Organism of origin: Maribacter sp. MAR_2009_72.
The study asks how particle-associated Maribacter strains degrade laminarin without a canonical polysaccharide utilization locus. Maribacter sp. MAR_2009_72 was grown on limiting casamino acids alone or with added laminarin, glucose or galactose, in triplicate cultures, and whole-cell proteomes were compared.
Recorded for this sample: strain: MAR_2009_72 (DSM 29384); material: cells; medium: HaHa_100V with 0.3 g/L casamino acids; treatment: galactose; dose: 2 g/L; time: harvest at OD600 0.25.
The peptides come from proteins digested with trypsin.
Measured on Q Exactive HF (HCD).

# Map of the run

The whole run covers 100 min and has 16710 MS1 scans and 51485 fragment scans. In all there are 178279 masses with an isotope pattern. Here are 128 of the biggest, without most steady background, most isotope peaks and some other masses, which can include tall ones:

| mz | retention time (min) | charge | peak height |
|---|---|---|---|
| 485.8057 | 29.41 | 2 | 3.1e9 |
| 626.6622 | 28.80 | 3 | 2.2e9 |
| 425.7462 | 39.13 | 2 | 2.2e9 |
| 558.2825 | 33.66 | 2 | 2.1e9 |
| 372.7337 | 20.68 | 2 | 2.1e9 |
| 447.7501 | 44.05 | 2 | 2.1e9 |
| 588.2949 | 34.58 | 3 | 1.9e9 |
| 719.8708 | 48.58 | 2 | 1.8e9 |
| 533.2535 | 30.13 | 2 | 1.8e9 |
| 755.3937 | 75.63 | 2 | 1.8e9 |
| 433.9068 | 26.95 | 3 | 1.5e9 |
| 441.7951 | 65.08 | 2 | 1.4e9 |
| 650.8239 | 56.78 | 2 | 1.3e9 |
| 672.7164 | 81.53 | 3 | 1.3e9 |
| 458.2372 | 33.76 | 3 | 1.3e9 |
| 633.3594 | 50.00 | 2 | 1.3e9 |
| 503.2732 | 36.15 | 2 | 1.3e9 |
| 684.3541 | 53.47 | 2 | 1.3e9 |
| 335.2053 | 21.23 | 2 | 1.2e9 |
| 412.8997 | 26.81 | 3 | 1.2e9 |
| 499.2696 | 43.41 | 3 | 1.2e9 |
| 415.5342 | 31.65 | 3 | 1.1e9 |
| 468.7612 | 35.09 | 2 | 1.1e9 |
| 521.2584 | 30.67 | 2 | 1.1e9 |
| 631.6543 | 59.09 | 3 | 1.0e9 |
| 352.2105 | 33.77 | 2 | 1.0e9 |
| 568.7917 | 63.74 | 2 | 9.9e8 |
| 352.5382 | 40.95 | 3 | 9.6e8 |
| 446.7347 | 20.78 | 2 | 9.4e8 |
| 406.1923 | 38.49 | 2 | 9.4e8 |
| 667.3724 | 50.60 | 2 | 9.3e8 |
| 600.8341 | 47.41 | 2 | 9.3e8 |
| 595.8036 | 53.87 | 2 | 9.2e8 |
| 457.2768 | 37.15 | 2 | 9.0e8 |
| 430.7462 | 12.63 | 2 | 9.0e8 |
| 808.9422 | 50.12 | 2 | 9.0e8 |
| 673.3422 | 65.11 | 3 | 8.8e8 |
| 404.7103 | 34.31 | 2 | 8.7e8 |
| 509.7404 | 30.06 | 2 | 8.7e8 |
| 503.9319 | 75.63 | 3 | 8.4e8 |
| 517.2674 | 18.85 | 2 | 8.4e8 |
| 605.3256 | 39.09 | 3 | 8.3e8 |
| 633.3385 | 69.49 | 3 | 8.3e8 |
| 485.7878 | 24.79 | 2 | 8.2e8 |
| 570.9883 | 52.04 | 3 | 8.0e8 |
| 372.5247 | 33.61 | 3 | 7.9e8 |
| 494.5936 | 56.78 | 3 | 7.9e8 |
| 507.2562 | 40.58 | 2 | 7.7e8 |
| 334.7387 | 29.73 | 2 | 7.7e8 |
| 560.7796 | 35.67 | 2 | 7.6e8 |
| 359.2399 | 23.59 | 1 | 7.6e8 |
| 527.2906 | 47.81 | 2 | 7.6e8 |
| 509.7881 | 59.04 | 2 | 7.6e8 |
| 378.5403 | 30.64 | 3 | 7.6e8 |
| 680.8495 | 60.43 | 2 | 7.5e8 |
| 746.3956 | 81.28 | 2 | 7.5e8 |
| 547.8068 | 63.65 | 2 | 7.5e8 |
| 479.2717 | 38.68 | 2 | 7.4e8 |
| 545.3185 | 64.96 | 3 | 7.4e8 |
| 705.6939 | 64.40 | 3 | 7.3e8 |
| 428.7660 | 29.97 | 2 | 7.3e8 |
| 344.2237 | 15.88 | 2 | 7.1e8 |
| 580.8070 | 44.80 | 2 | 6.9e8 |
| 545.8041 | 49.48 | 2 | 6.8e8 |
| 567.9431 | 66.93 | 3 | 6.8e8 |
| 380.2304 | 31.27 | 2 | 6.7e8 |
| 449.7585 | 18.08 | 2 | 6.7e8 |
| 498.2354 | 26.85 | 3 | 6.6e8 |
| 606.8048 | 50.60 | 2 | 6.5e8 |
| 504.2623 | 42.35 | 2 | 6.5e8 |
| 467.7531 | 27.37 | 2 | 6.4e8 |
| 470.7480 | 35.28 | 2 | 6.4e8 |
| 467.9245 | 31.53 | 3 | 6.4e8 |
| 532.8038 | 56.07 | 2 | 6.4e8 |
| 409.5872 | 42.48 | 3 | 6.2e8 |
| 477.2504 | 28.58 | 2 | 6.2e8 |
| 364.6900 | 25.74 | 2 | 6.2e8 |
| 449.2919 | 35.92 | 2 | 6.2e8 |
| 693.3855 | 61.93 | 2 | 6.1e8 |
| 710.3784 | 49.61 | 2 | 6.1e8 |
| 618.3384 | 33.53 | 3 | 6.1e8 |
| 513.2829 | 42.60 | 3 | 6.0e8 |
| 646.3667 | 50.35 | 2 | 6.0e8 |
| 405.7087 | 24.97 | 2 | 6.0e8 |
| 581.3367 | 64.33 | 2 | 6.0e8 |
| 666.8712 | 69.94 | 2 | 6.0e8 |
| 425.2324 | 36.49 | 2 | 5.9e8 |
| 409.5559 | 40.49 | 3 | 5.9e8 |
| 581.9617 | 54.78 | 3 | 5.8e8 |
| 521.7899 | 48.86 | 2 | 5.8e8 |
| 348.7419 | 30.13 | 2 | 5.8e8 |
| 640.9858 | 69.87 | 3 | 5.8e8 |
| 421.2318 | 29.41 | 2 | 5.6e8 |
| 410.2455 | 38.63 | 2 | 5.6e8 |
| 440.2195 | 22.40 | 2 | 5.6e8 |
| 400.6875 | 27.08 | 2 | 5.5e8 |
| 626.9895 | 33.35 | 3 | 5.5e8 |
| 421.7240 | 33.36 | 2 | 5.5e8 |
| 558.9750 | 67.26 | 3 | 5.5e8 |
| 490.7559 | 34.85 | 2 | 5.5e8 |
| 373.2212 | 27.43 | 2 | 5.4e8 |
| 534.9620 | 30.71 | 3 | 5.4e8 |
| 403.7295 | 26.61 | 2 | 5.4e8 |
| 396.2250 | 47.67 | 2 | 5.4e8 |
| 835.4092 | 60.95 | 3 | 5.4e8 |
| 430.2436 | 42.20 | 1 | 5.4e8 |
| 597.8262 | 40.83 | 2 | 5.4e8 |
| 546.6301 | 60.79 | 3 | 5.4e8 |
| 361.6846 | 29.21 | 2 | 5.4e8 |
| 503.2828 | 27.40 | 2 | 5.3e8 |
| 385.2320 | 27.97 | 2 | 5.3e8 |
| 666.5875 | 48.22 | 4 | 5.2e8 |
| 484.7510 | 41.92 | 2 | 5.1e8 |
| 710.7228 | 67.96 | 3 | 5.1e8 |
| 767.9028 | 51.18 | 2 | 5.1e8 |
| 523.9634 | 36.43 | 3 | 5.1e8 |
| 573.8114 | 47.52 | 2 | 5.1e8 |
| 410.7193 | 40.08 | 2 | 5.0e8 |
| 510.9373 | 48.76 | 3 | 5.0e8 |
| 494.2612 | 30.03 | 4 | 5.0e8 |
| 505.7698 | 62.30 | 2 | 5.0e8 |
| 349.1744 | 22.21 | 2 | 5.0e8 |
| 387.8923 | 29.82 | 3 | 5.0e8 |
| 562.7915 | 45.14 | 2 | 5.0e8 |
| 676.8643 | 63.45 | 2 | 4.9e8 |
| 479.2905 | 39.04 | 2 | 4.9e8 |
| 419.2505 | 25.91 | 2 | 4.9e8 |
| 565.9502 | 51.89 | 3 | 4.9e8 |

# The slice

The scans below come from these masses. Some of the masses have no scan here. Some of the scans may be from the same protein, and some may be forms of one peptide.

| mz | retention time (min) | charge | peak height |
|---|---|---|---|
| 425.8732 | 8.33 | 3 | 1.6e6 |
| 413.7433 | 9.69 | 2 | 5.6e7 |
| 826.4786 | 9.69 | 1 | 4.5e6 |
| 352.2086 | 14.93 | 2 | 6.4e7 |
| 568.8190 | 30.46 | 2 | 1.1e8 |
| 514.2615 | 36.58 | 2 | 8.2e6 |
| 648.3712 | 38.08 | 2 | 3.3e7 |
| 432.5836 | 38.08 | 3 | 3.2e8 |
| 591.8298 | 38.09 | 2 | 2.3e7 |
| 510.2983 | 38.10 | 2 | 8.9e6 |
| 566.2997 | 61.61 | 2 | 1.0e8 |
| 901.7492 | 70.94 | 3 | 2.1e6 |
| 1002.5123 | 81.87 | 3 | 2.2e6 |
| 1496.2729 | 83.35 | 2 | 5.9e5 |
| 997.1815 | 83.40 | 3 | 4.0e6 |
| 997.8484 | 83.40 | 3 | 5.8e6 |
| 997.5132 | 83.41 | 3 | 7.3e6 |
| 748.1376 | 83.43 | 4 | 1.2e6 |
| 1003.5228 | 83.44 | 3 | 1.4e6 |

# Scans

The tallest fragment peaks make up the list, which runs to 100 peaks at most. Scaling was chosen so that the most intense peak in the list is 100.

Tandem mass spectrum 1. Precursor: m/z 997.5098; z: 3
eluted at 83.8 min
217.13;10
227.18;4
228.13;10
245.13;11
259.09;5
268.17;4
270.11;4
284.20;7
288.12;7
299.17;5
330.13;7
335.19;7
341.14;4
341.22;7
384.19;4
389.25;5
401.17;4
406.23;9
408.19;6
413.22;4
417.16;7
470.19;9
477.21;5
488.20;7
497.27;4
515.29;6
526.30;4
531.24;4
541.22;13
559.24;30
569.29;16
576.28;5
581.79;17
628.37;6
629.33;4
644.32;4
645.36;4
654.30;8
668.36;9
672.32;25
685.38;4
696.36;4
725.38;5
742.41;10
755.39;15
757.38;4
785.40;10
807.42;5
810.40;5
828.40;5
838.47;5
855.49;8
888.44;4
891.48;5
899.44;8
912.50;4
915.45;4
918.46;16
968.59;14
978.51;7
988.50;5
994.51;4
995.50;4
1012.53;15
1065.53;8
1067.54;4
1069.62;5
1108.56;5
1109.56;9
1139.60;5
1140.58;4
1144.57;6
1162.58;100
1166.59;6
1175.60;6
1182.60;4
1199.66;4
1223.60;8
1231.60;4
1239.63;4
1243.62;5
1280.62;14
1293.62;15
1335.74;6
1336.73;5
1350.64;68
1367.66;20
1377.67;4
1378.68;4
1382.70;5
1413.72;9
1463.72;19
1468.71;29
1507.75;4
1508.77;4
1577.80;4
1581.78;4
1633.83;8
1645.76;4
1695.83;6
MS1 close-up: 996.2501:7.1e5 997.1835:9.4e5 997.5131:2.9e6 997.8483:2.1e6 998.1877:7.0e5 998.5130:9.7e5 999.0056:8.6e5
Ranking: {"SAEEAAILNISSGLGLIGMPFYSVYASTK isolated at M+1": "99%"}
Annotated peaks: 217.13 = int(PF-CO), 227.18 = int(IL), 228.13 = int(LN), 245.13 = int(PF), 259.09 = int(EE), 270.11 = b3-H2O, 284.20 = int(LGL), 288.12 = b3, 330.13 = int(AEE), 335.19 = y3, 341.22 = int(ILN), 401.17 = int(AEEA), 406.23 = y4, 408.19 = int(PFY), 417.16 = b4, 470.19 = b5-H2O, 488.20 = b5, 531.24 = a6, 541.22 = b6-H2O, 559.24 = b6, 569.29 = y5, 581.79 = y10++, 644.32 = a7, 654.30 = b7-H2O, 668.36 = y6, 672.32 = b7, 755.39 = y7, 785.40 = b8, 899.44 = b9, 918.46 = y8, 994.51 = b10-H2O, 995.50 = b10-NH3, 1012.53 = b10, 1065.53 = y9, 1144.57 = y10-H2O, 1162.58 = y10, 1243.62 = b13, 1293.62 = y11, 1350.64 = y12, 1413.72 = b15, 1463.72 = y13, 1633.83 = y15

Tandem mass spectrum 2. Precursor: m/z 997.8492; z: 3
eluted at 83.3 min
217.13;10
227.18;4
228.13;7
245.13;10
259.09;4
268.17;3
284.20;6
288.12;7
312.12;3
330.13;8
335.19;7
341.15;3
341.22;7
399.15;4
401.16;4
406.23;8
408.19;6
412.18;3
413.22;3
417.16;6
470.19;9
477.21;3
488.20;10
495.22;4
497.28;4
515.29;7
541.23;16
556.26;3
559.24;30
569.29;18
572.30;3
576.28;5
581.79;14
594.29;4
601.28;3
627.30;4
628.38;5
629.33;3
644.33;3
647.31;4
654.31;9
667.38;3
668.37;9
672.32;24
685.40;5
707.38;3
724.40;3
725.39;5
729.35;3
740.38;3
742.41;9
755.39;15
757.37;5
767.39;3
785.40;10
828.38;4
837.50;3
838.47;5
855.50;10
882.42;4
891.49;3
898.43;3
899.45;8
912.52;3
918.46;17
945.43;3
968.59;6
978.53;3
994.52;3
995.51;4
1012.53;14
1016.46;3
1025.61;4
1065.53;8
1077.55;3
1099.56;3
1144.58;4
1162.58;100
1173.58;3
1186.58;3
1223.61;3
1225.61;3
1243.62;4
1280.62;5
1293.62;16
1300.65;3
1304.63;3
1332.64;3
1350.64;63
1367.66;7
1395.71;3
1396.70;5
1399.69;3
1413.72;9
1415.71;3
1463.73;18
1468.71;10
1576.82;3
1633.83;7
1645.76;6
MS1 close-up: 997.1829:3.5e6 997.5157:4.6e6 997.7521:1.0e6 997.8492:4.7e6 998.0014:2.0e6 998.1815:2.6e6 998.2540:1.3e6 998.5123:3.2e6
Ranking: {"SAEEAAILNISSGLGLIGMPFYSVYASTK isolated at M+2": "99%"}
Annotated peaks: 217.13 = int(PF-CO), 227.18 = int(IL), 228.13 = int(LN), 245.13 = int(PF), 259.09 = int(EE), 284.20 = int(LGL), 288.12 = b3, 312.12 = int(AEE-H2O), 330.13 = int(AEE), 335.19 = y3, 341.22 = int(ILN), 399.15 = b4-H2O, 401.16 = int(AEEA), 406.23 = y4, 408.19 = int(PFY), 417.16 = b4, 470.19 = b5-H2O, 488.20 = b5, 495.22 = int(PFYS), 541.23 = b6-H2O, 559.24 = b6, 569.29 = y5, 581.79 = y10++, 644.33 = a7, 647.31 = y11++, 654.31 = b7-H2O, 668.37 = y6, 672.32 = b7, 755.39 = y7, 767.39 = b8-H2O, 785.40 = b8, 882.42 = b9-NH3, 899.45 = b9, 918.46 = y8, 994.52 = b10-H2O, 995.51 = b10-NH3, 1012.53 = b10, 1065.53 = y9, 1099.56 = b11, 1144.58 = y10-H2O, 1162.58 = y10, 1225.61 = b13-H2O, 1243.62 = b13, 1293.62 = y11, 1332.64 = y12-H2O, 1350.64 = y12, 1395.71 = b15-H2O, 1396.70 = b15-NH3, 1413.72 = b15, 1463.73 = y13, 1576.82 = y14, 1633.83 = y15

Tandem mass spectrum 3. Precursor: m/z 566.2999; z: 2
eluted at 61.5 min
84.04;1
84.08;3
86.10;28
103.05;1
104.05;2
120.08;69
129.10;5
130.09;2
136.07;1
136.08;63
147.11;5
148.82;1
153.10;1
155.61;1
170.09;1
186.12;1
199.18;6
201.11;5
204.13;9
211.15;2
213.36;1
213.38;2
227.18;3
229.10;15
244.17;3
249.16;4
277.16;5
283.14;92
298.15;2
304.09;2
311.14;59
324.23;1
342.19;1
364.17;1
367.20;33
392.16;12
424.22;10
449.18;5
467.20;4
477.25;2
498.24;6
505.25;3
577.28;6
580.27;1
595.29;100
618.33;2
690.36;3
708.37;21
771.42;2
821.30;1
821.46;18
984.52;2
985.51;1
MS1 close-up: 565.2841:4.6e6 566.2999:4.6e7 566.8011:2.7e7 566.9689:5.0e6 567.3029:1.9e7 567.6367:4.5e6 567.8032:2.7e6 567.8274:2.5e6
Ranking: {"FYIIPMYGK": "99%"}
Source protein: Na(+)-translocating NADH-quinone reductase subunit C (nqrC, A0A1H4JD58, Maribacter dokdonensis)
Annotated peaks: 84.08 = imm K-NH3, 86.10 = imm L/I, 104.05 = imm M, 120.08 = imm F, 129.10 = y1-H2O, 130.09 = y1-NH3, 136.08 = imm Y, 147.11 = y1, 186.12 = y2-H2O, 199.18 = int(II-CO), 201.11 = int(PM-CO), 204.13 = y2, 211.15 = int(IP), 227.18 = int(II), 229.10 = int(PM), 249.16 = int(YI-CO), 277.16 = int(YI), 283.14 = a2, 298.15 = y5++, 311.14 = b2, 324.23 = int(IIP), 342.19 = int(IPM), 367.20 = y3, 392.16 = int(PMY), 424.22 = b3, 449.18 = int(PMYG), 498.24 = y4, 505.25 = int(IPMY), 595.29 = y5, 708.37 = y6, 821.46 = y7, 984.52 = y8

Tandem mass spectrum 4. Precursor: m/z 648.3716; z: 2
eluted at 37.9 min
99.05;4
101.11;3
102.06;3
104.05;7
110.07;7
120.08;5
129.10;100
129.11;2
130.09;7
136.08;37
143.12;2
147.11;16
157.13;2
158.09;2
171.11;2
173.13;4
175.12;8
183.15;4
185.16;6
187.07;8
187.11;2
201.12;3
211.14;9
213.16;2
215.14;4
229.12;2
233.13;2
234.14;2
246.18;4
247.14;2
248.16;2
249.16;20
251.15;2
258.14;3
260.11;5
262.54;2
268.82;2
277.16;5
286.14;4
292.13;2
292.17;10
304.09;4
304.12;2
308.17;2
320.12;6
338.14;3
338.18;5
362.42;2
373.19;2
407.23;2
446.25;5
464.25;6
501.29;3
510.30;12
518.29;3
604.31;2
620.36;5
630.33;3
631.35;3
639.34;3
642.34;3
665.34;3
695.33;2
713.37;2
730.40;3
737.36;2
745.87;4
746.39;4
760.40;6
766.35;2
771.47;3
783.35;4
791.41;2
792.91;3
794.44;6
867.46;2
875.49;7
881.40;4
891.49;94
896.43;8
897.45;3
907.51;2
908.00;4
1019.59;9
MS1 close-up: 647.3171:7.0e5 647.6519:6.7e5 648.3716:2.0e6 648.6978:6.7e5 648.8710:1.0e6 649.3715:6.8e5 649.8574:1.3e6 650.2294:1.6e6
Ranking: {"LYKPYLETIR": "98%"}
Source protein: Na(+)-translocating NADH-quinone reductase subunit C (nqrC, A0A1H4JD58, Maribacter dokdonensis)
Annotated peaks: 101.11 = imm K, 102.06 = imm E, 129.11 = imm R, 136.08 = imm Y, 158.09 = y1-NH3, 175.12 = y1, 249.16 = a2, 277.16 = b2, 446.25 = y7++, 501.29 = y8-H2O++, 510.30 = y8++, 518.29 = y4, 794.44 = y6, 891.49 = y7, 1019.59 = y8

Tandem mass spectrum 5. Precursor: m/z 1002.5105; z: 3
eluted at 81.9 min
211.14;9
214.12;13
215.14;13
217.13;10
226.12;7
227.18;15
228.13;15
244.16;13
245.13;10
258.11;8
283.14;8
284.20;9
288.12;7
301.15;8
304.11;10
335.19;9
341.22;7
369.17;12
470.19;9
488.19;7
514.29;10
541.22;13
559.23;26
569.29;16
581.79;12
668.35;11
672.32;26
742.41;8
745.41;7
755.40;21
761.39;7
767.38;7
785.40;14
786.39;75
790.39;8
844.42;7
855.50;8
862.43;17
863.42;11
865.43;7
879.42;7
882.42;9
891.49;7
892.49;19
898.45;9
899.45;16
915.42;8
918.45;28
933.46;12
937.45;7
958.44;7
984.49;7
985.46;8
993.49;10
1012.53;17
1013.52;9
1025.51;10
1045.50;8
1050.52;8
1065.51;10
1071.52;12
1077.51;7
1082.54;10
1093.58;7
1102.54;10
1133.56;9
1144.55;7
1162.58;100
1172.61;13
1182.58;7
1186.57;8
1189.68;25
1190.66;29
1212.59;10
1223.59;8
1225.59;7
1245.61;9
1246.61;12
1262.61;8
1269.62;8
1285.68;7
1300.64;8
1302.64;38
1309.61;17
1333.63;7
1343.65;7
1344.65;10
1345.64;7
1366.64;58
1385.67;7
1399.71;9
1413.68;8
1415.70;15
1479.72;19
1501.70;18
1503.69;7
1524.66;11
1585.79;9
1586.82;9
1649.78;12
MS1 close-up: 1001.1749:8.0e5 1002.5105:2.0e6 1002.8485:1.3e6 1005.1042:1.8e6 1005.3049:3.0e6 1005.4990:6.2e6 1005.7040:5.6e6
Ranking: {"SAEEAAILNISSGLGLIGM(+15.99)PFYSVYASTK": "99%"}
Annotated peaks: 228.13 = int(GLG), 284.20 = int(LGL), 288.12 = b3, 335.19 = y3, 341.22 = int(ILN), 470.19 = b5-H2O, 488.19 = b5, 541.22 = b6-H2O, 559.23 = b6, 569.29 = y5, 581.79 = y10++, 668.35 = y6, 672.32 = b7, 755.40 = y7, 767.38 = b8-H2O, 785.40 = b8, 882.42 = b9-NH3, 899.45 = b9, 918.45 = y8, 1012.53 = b10, 1065.51 = y9, 1082.54 = b11-NH3, 1102.54 = y21-NH3++, 1144.55 = y10-H2O, 1162.58 = y10, 1225.59 = b13-H2O, 1245.61 = y11-CH4SO, 1246.61 = y11-CH4SO iso1, 1309.61 = y11, 1366.64 = y12, 1415.70 = y27-NH3++, 1479.72 = y13

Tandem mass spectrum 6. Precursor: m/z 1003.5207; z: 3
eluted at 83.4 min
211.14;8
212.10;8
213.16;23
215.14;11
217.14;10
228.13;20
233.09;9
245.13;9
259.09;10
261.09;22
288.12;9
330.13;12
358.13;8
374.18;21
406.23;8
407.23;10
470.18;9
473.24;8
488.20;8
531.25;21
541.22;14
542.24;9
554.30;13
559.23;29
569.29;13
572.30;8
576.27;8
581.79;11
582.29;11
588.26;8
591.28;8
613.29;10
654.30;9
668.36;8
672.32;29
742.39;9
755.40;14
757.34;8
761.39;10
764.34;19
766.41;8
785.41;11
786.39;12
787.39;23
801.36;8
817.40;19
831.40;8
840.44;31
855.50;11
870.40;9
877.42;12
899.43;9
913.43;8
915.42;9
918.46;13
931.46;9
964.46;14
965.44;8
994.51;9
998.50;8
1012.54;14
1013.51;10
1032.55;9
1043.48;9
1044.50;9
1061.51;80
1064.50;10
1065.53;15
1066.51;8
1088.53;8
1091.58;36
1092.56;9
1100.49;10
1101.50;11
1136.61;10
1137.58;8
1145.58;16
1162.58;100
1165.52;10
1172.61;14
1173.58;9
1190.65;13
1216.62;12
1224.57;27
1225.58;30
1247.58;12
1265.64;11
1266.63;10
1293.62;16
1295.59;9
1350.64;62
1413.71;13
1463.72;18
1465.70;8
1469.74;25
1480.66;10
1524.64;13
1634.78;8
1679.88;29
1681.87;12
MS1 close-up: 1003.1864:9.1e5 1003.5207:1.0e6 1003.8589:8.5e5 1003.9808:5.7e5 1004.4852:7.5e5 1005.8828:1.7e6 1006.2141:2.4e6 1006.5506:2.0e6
Ranking: {"SAEEAAILNISSGLGLIGM(+15.99)PFYSVYASTK isolated at M+3": "99%"}
Annotated peaks: 228.13 = int(GLG), 288.12 = b3, 330.13 = int(AEE), 406.23 = y4, 470.18 = b5-H2O, 488.20 = b5, 541.22 = b6-H2O, 559.23 = b6, 569.29 = y5, 581.79 = y10++, 582.29 = y10++ iso1, 654.30 = b7-H2O, 668.36 = y6, 672.32 = b7, 755.40 = y7, 785.41 = b8, 899.43 = b9, 918.46 = y8, 994.51 = b10-H2O, 1012.54 = b10, 1065.53 = y9, 1162.58 = y10, 1413.71 = b15, 1679.88 = b18-NH3

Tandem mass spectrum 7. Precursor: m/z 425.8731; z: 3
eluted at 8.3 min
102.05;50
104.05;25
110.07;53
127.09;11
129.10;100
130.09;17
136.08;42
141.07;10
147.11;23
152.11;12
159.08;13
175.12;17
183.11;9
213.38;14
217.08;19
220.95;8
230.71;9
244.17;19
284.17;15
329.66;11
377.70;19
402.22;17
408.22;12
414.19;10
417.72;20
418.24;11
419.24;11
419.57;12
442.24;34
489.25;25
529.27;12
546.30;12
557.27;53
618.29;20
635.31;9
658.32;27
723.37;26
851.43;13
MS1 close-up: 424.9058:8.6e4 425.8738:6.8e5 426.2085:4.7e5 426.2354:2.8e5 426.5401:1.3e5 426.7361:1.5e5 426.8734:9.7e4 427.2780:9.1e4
Ranking: {"KAAMSETDSAHK": "99%"}
Annotated peaks: 102.05 = imm E, 104.05 = imm M, 110.07 = imm H, 127.09 = b3-H2O++, 129.10 = y1-H2O, 130.09 = y1-NH3, 141.07 = int(SA-H2O), 147.11 = y1, 159.08 = int(SA), 183.11 = b2-NH3, 217.08 = int(SE), 284.17 = y2, 329.66 = y6++, 402.22 = b4, 442.24 = y4, 489.25 = b5, 557.27 = y5, 618.29 = b6, 658.32 = y6

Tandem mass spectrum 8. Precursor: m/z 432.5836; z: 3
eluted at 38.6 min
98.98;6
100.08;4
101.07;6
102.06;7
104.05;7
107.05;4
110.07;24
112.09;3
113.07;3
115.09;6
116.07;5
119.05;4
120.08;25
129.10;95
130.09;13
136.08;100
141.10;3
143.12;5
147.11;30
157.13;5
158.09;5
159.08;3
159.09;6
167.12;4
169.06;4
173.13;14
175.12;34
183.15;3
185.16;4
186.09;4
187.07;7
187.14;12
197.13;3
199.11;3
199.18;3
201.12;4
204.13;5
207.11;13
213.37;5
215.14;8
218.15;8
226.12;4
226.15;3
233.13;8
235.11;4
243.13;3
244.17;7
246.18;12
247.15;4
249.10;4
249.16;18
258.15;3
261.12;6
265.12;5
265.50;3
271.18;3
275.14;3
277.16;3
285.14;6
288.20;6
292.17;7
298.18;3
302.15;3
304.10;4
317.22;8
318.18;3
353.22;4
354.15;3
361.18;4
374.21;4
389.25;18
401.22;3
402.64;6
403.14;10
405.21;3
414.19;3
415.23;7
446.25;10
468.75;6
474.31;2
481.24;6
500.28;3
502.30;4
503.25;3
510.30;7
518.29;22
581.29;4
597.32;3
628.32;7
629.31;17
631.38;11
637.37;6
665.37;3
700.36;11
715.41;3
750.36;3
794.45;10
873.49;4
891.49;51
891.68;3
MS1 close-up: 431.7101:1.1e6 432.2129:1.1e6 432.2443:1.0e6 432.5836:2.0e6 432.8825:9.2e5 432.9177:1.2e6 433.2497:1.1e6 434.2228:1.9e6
Same neutral mass as scan 4, at another charge. Shared peaks include scan 4's b2, y1, y4, y6, y7, y7++ and y8++.
Ranking: {"LYKPYLETIR": "99%"}
Source protein: Na(+)-translocating NADH-quinone reductase subunit C (nqrC, A0A1H4JD58, Maribacter dokdonensis)
Annotated peaks: 102.06 = imm E, 112.09 = imm R-NH3, 136.08 = imm Y, 158.09 = y1-NH3, 175.12 = y1, 249.16 = a2, 271.18 = y2-NH3, 277.16 = b2, 288.20 = y2, 374.21 = int(PYL), 389.25 = y3, 446.25 = y7++, 474.31 = a4, 500.28 = y4-H2O, 502.30 = b4, 503.25 = int(PYLE), 510.30 = y8++, 518.29 = y4, 631.38 = y5, 665.37 = b5, 794.45 = y6, 873.49 = y7-H2O, 891.49 = y7

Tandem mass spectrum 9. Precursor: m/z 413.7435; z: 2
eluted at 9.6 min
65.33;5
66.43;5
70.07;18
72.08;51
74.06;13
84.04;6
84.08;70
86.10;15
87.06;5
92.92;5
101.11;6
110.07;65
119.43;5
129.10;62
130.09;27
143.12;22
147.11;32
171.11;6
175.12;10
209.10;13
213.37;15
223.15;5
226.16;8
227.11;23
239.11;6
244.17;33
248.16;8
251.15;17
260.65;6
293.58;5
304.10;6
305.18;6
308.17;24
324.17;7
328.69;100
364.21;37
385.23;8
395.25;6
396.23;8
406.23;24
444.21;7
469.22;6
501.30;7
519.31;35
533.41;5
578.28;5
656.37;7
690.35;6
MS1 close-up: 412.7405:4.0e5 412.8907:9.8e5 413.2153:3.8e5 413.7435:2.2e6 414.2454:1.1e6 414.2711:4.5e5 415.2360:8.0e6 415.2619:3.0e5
Ranking: {"VAHLTGTK": "99%"}
Annotated peaks: 72.08 = imm V, 74.06 = imm T, 84.08 = imm K-NH3, 86.10 = imm L/I, 101.11 = imm K, 110.07 = imm H, 129.10 = y1-H2O, 130.09 = y1-NH3, 143.12 = a2, 147.11 = y1, 171.11 = b2, 209.10 = int(AH), 223.15 = int(HL-CO), 248.16 = y2, 251.15 = int(HL), 305.18 = y3, 308.17 = b3, 328.69 = y6++, 364.21 = y7++, 406.23 = y4, 501.30 = y5-H2O, 519.31 = y5, 656.37 = y6

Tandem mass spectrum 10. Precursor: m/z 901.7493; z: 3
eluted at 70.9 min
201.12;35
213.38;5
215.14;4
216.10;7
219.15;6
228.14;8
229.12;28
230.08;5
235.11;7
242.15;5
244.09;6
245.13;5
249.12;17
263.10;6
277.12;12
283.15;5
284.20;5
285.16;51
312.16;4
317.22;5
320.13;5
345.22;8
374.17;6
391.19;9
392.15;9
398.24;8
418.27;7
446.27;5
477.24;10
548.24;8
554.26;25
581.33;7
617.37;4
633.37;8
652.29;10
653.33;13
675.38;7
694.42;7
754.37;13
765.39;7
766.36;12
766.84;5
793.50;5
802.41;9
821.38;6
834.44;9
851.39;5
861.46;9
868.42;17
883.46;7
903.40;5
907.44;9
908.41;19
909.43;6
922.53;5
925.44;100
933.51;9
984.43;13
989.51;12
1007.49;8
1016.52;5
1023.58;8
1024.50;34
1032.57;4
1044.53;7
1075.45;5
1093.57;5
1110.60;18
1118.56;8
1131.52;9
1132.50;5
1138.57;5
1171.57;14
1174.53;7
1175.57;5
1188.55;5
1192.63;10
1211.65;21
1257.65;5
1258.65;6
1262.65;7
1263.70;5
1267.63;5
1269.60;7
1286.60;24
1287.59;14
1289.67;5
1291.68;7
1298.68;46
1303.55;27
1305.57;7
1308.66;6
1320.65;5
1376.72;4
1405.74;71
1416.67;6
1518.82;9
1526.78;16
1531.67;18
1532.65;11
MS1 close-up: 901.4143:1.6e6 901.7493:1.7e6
Ranking: {"VEEGDKYYFGDIDFVGNTVYTDR isolated at M+1": "99%"}
Annotated peaks: 201.12 = a2, 229.12 = b2, 320.13 = int(FGD), 374.17 = y3-NH3, 391.19 = y3, 554.26 = y4, 653.33 = y5, 754.37 = y6, 821.38 = b7, 851.39 = y7-NH3, 868.42 = y7, 908.41 = y8-NH3, 925.44 = y8, 984.43 = b8, 1024.50 = y9, 1171.57 = y10, 1286.60 = y11, 1303.55 = b11, 1531.67 = b13

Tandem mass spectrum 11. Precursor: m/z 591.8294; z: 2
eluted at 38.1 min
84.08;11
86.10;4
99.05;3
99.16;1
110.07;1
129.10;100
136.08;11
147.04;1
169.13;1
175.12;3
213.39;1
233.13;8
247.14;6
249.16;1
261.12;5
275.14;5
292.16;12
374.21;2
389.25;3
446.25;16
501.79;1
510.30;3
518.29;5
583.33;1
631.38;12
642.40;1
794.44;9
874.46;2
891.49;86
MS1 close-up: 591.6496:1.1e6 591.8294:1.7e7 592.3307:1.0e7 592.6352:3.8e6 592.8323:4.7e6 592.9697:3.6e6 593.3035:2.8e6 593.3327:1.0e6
Relative to scan 4, the neutral mass is about 113.08 Da lighter. The two peak together, so the shorter may have broken off the longer in the ion source. Recurring here: that scan's y1, y4, y6, y7, y7++ and y8++.
Ranking: {"YKPYLETIR": "99%"}
Source protein: Na(+)-translocating NADH-quinone reductase subunit C (nqrC, A0A1H4JD58, Maribacter dokdonensis)
Annotated peaks: 84.08 = imm K-NH3, 86.10 = imm L/I, 136.08 = imm Y, 175.12 = y1, 233.13 = int(PY-CO), 261.12 = int(PY), 275.14 = b2-NH3, 292.16 = b2, 374.21 = int(PYL), 389.25 = y3, 446.25 = y7++, 510.30 = y8++, 518.29 = y4, 631.38 = y5, 794.44 = y6, 874.46 = y7-NH3, 891.49 = y7

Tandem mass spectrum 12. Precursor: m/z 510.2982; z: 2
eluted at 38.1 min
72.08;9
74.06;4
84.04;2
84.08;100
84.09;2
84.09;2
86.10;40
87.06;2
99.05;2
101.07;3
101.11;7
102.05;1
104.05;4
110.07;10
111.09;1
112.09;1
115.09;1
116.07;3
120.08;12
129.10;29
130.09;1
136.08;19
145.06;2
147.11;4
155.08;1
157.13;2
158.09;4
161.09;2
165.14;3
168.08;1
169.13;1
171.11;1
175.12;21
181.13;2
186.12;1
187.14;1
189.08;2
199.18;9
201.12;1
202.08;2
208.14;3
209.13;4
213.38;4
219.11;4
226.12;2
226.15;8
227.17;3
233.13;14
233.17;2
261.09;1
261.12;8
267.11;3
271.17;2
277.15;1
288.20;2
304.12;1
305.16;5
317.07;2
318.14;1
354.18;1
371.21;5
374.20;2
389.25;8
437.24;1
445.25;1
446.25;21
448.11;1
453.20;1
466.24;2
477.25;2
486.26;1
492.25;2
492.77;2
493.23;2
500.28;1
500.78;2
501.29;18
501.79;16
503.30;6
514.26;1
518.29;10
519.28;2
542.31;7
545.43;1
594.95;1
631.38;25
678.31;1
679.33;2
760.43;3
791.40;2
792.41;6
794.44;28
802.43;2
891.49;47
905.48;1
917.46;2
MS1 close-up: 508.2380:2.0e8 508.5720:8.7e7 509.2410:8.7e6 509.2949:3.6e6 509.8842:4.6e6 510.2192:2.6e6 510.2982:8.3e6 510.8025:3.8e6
Compared with scan 11, the neutral mass is about 163.06 Da lighter. The two peak together, so the shorter may have broken off the longer in the ion source. Shared peaks include that scan's y1, y4, y5, y6, y7 and y7++.
Ranking: {"KPYLETIR": "99%"}
Source protein: Na(+)-translocating NADH-quinone reductase subunit C (nqrC, A0A1H4JD58, Maribacter dokdonensis)
Annotated peaks: 74.06 = imm T, 84.04 = imm E-H2O, 84.08 = imm K-NH3, 86.10 = imm L/I, 101.11 = a1, 102.05 = imm E, 112.09 = imm R-NH3, 136.08 = imm Y, 158.09 = y1-NH3, 175.12 = y1, 208.14 = b2-H2O, 209.13 = b2-NH3, 226.15 = b2, 233.13 = int(PY-CO), 261.12 = int(PY), 271.17 = y2-NH3, 277.15 = int(YL), 288.20 = y2, 371.21 = b3-H2O, 374.20 = int(PYL), 437.24 = y7-H2O++, 446.25 = y7++, 500.28 = y4-H2O, 501.29 = precursor-H2O++, 501.79 = precursor-NH3++, 518.29 = y4, 631.38 = y5, 794.44 = y6, 891.49 = y7

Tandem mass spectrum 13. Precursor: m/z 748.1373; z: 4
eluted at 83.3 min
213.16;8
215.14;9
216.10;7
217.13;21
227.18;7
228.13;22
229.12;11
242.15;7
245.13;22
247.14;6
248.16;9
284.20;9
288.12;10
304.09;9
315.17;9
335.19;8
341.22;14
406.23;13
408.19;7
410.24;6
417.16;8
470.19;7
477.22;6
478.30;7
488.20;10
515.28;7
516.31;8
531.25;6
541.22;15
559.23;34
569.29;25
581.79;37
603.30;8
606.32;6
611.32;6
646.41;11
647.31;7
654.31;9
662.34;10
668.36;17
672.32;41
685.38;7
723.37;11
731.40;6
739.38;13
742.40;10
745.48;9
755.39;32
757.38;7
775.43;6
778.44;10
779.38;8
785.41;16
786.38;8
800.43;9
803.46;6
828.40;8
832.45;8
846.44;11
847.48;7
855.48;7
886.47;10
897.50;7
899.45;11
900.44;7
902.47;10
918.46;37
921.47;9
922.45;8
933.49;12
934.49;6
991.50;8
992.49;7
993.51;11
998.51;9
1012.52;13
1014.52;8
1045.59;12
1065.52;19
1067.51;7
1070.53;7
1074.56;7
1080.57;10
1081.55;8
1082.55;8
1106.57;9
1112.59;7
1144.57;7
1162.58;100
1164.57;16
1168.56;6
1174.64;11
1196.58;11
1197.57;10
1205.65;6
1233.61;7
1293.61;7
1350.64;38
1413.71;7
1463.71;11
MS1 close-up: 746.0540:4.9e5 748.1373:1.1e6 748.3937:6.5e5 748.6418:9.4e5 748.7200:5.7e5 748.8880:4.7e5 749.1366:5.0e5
Against scan 5, this peptide measures about 15.99 Da lighter. Recurring here: that scan's y3, y5, y6, y7, y8, y9, y10 and y10++. Moved by the same mass: scan 5's y11 to 1293.61, y12 to 1350.64, y13 to 1463.71.
Ranking: {"SAEEAAILNISSGLGLIGMPFYSVYASTK": "99%"}
Annotated peaks: 217.13 = int(PF-CO), 227.18 = int(IL), 228.13 = int(LN), 245.13 = int(PF), 248.16 = y2, 284.20 = int(LGL), 288.12 = b3, 315.17 = int(NIS), 335.19 = y3, 341.22 = int(ILN), 406.23 = y4, 408.19 = int(PFY), 417.16 = b4, 470.19 = b5-H2O, 488.20 = b5, 541.22 = b6-H2O, 559.23 = b6, 569.29 = y5, 581.79 = y10++, 647.31 = y11++, 654.31 = b7-H2O, 668.36 = y6, 672.32 = b7, 755.39 = y7, 785.41 = b8, 899.45 = b9, 900.44 = y8-H2O, 902.47 = y17++, 918.46 = y8, 1012.52 = b10, 1065.52 = y9, 1081.55 = b11-H2O, 1082.55 = b11-NH3, 1144.57 = y10-H2O, 1162.58 = y10, 1168.56 = b12-H2O, 1293.61 = y11, 1350.64 = y12, 1413.71 = b15, 1463.71 = y13

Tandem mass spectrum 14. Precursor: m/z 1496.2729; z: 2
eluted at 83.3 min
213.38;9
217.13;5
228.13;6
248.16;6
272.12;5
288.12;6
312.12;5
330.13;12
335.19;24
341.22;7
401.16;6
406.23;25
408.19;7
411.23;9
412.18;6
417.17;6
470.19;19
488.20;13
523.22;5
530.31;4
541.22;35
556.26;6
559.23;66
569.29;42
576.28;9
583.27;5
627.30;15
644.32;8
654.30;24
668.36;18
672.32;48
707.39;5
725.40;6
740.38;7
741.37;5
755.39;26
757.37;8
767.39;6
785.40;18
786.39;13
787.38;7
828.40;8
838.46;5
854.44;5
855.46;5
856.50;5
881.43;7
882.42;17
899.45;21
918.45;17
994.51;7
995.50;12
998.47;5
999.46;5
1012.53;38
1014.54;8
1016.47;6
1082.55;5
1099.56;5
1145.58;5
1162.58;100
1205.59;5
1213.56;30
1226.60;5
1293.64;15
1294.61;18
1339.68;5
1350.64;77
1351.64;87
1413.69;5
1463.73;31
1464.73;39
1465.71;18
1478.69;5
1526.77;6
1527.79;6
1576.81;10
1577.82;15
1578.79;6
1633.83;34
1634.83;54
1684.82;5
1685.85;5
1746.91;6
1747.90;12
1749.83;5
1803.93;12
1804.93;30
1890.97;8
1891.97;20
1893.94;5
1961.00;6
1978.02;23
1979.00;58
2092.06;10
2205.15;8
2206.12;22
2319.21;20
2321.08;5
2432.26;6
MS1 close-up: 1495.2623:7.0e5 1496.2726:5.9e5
Ranking: {"SAEEAAILNISSGLGLIGMPFYSVYASTK isolated at M+2": "99%"}
Annotated peaks: 228.13 = int(LN), 248.16 = y2, 272.12 = int(EAA), 288.12 = b3, 312.12 = int(AEE-H2O), 330.13 = int(AEE), 335.19 = y3, 341.22 = int(ILN), 401.16 = int(AEEA), 406.23 = y4, 408.19 = int(PFY), 417.17 = b4, 470.19 = b5-H2O, 488.20 = b5, 541.22 = b6-H2O, 559.23 = b6, 569.29 = y5, 644.32 = a7, 654.30 = b7-H2O, 668.36 = y6, 672.32 = b7, 755.39 = y7, 767.39 = b8-H2O, 785.40 = b8, 881.43 = b9-H2O, 882.42 = b9-NH3, 899.45 = b9, 918.45 = y8, 994.51 = b10-H2O, 995.50 = b10-NH3, 1012.53 = b10, 1082.55 = b11-NH3, 1099.56 = b11, 1162.58 = y10, 1226.60 = b13-NH3, 1293.64 = y11, 1339.68 = b14-NH3, 1350.64 = y12, 1351.64 = y12 iso1, 1463.73 = y13, 1464.73 = y13 iso1, 1576.81 = y14, 1577.82 = y14 iso1, 1633.83 = y15, 1634.83 = y15 iso1, 1746.91 = y16, 1747.90 = y16 iso1, 1803.93 = y17, 1804.93 = y17 iso1, 1890.97 = y18, 1891.97 = y18 iso1, 1978.02 = y19, 2205.15 = y21

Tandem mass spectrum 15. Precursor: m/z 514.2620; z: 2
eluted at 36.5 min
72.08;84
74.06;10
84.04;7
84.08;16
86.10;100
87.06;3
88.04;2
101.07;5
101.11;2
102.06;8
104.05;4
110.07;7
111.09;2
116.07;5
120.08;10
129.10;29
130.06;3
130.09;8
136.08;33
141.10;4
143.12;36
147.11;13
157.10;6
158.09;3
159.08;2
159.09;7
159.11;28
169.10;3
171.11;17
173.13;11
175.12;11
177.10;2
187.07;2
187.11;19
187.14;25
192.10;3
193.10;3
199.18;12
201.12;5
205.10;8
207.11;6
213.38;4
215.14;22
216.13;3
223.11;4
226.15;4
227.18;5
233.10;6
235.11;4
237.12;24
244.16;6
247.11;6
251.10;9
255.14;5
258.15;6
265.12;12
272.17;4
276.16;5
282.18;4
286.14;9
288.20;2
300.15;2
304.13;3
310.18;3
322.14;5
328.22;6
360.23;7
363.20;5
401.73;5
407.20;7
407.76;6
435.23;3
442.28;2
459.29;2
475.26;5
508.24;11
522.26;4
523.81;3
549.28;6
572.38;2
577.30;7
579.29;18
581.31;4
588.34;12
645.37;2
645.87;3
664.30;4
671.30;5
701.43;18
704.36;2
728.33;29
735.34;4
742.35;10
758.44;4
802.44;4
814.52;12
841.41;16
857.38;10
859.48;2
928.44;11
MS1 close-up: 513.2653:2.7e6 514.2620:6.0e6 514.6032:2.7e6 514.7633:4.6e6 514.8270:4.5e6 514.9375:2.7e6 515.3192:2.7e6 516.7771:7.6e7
Ranking: {"VSLGYTMEK": "99%"}
Annotated peaks: 72.08 = imm V, 74.06 = imm T, 84.04 = imm E-H2O, 84.08 = imm K-NH3, 86.10 = imm L/I, 101.11 = imm K, 102.06 = imm E, 104.05 = imm M, 129.10 = y1-H2O, 130.09 = y1-NH3, 136.08 = imm Y, 147.11 = y1, 159.11 = a2, 169.10 = b2-H2O, 187.11 = b2, 258.15 = y2-H2O, 276.16 = y2, 282.18 = b3-H2O, 322.14 = int(GYT), 407.20 = y3, 508.24 = y4, 671.30 = y5, 728.33 = y6, 841.41 = y7, 928.44 = y8

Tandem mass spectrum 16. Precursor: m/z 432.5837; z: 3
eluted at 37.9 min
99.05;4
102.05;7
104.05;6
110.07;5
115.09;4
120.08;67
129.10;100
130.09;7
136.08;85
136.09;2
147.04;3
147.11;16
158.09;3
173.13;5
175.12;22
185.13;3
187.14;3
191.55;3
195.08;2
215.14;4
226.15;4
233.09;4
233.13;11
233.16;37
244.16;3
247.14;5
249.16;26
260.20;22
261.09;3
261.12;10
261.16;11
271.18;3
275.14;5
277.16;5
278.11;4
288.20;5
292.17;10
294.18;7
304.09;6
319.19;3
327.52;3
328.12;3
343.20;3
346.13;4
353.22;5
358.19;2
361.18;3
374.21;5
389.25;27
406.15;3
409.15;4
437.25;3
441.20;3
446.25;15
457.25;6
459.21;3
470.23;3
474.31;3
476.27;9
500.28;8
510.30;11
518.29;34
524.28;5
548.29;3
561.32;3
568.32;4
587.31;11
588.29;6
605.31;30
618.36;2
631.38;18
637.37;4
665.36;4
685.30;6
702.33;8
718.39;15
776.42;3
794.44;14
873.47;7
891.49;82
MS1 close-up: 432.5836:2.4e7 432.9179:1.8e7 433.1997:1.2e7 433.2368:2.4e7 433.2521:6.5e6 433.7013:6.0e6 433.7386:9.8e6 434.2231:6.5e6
Same precursor as scan 8. Shared peaks include that scan's y2, y3, y4, y5, y6, y7, y7++ and y8++.
Ranking: {"LYKPYLETIR": "99%"}
Source protein: Na(+)-translocating NADH-quinone reductase subunit C (nqrC, A0A1H4JD58, Maribacter dokdonensis)
Annotated peaks: 102.05 = imm E, 136.08 = imm Y, 158.09 = y1-NH3, 175.12 = y1, 187.14 = int(TI-CO), 215.14 = int(TI), 226.15 = int(KP), 233.13 = int(PY-CO), 249.16 = a2, 261.12 = int(PY), 271.18 = y2-NH3, 277.16 = b2, 288.20 = y2, 292.17 = int(YK), 374.21 = int(PYL), 389.25 = y3, 437.25 = y7-H2O++, 446.25 = y7++, 500.28 = y4-H2O, 510.30 = y8++, 518.29 = y4, 561.32 = b9++, 631.38 = y5, 637.37 = a5, 665.36 = b5, 794.44 = y6, 873.47 = y7-H2O, 891.49 = y7

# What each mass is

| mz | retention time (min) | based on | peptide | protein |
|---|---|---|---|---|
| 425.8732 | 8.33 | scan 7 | KAAMSETDSAHK | - |
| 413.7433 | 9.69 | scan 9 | VAHLTGTK | - |
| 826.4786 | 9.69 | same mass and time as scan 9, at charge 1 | VAHLTGTK | - |
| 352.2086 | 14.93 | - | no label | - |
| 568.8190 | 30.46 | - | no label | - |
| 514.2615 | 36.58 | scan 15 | VSLGYTMEK | - |
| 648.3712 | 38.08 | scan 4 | LYKPYLETIR | nqrC |
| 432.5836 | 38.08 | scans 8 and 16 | LYKPYLETIR | nqrC |
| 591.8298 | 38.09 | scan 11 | YKPYLETIR | nqrC |
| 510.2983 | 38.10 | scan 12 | KPYLETIR | nqrC |
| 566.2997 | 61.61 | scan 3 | FYIIPMYGK | nqrC |
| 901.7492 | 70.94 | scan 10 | VEEGDKYYFGDIDFVGNTVYTDR isolated at M+1 | - |
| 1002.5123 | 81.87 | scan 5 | SAEEAAILNISSGLGLIGM(+15.99)PFYSVYASTK | - |
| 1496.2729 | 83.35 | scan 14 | SAEEAAILNISSGLGLIGMPFYSVYASTK isolated at M+2 | - |
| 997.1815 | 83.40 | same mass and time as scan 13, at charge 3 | SAEEAAILNISSGLGLIGMPFYSVYASTK | - |
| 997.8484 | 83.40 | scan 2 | SAEEAAILNISSGLGLIGMPFYSVYASTK isolated at M+2 | - |
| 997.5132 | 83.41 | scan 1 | SAEEAAILNISSGLGLIGMPFYSVYASTK isolated at M+1 | - |
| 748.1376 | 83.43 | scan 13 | SAEEAAILNISSGLGLIGMPFYSVYASTK | - |
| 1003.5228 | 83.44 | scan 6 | SAEEAAILNISSGLGLIGM(+15.99)PFYSVYASTK isolated at M+3 | - |

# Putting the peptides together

- Scans 3, 4, 8, 11, 12 and 16: 4 peptides of Na(+)-translocating NADH-quinone reductase subunit C (nqrC, A0A1H4JD58, Maribacter dokdonensis). These scans cover residues 130-138 and 239-248 of its 250 residues.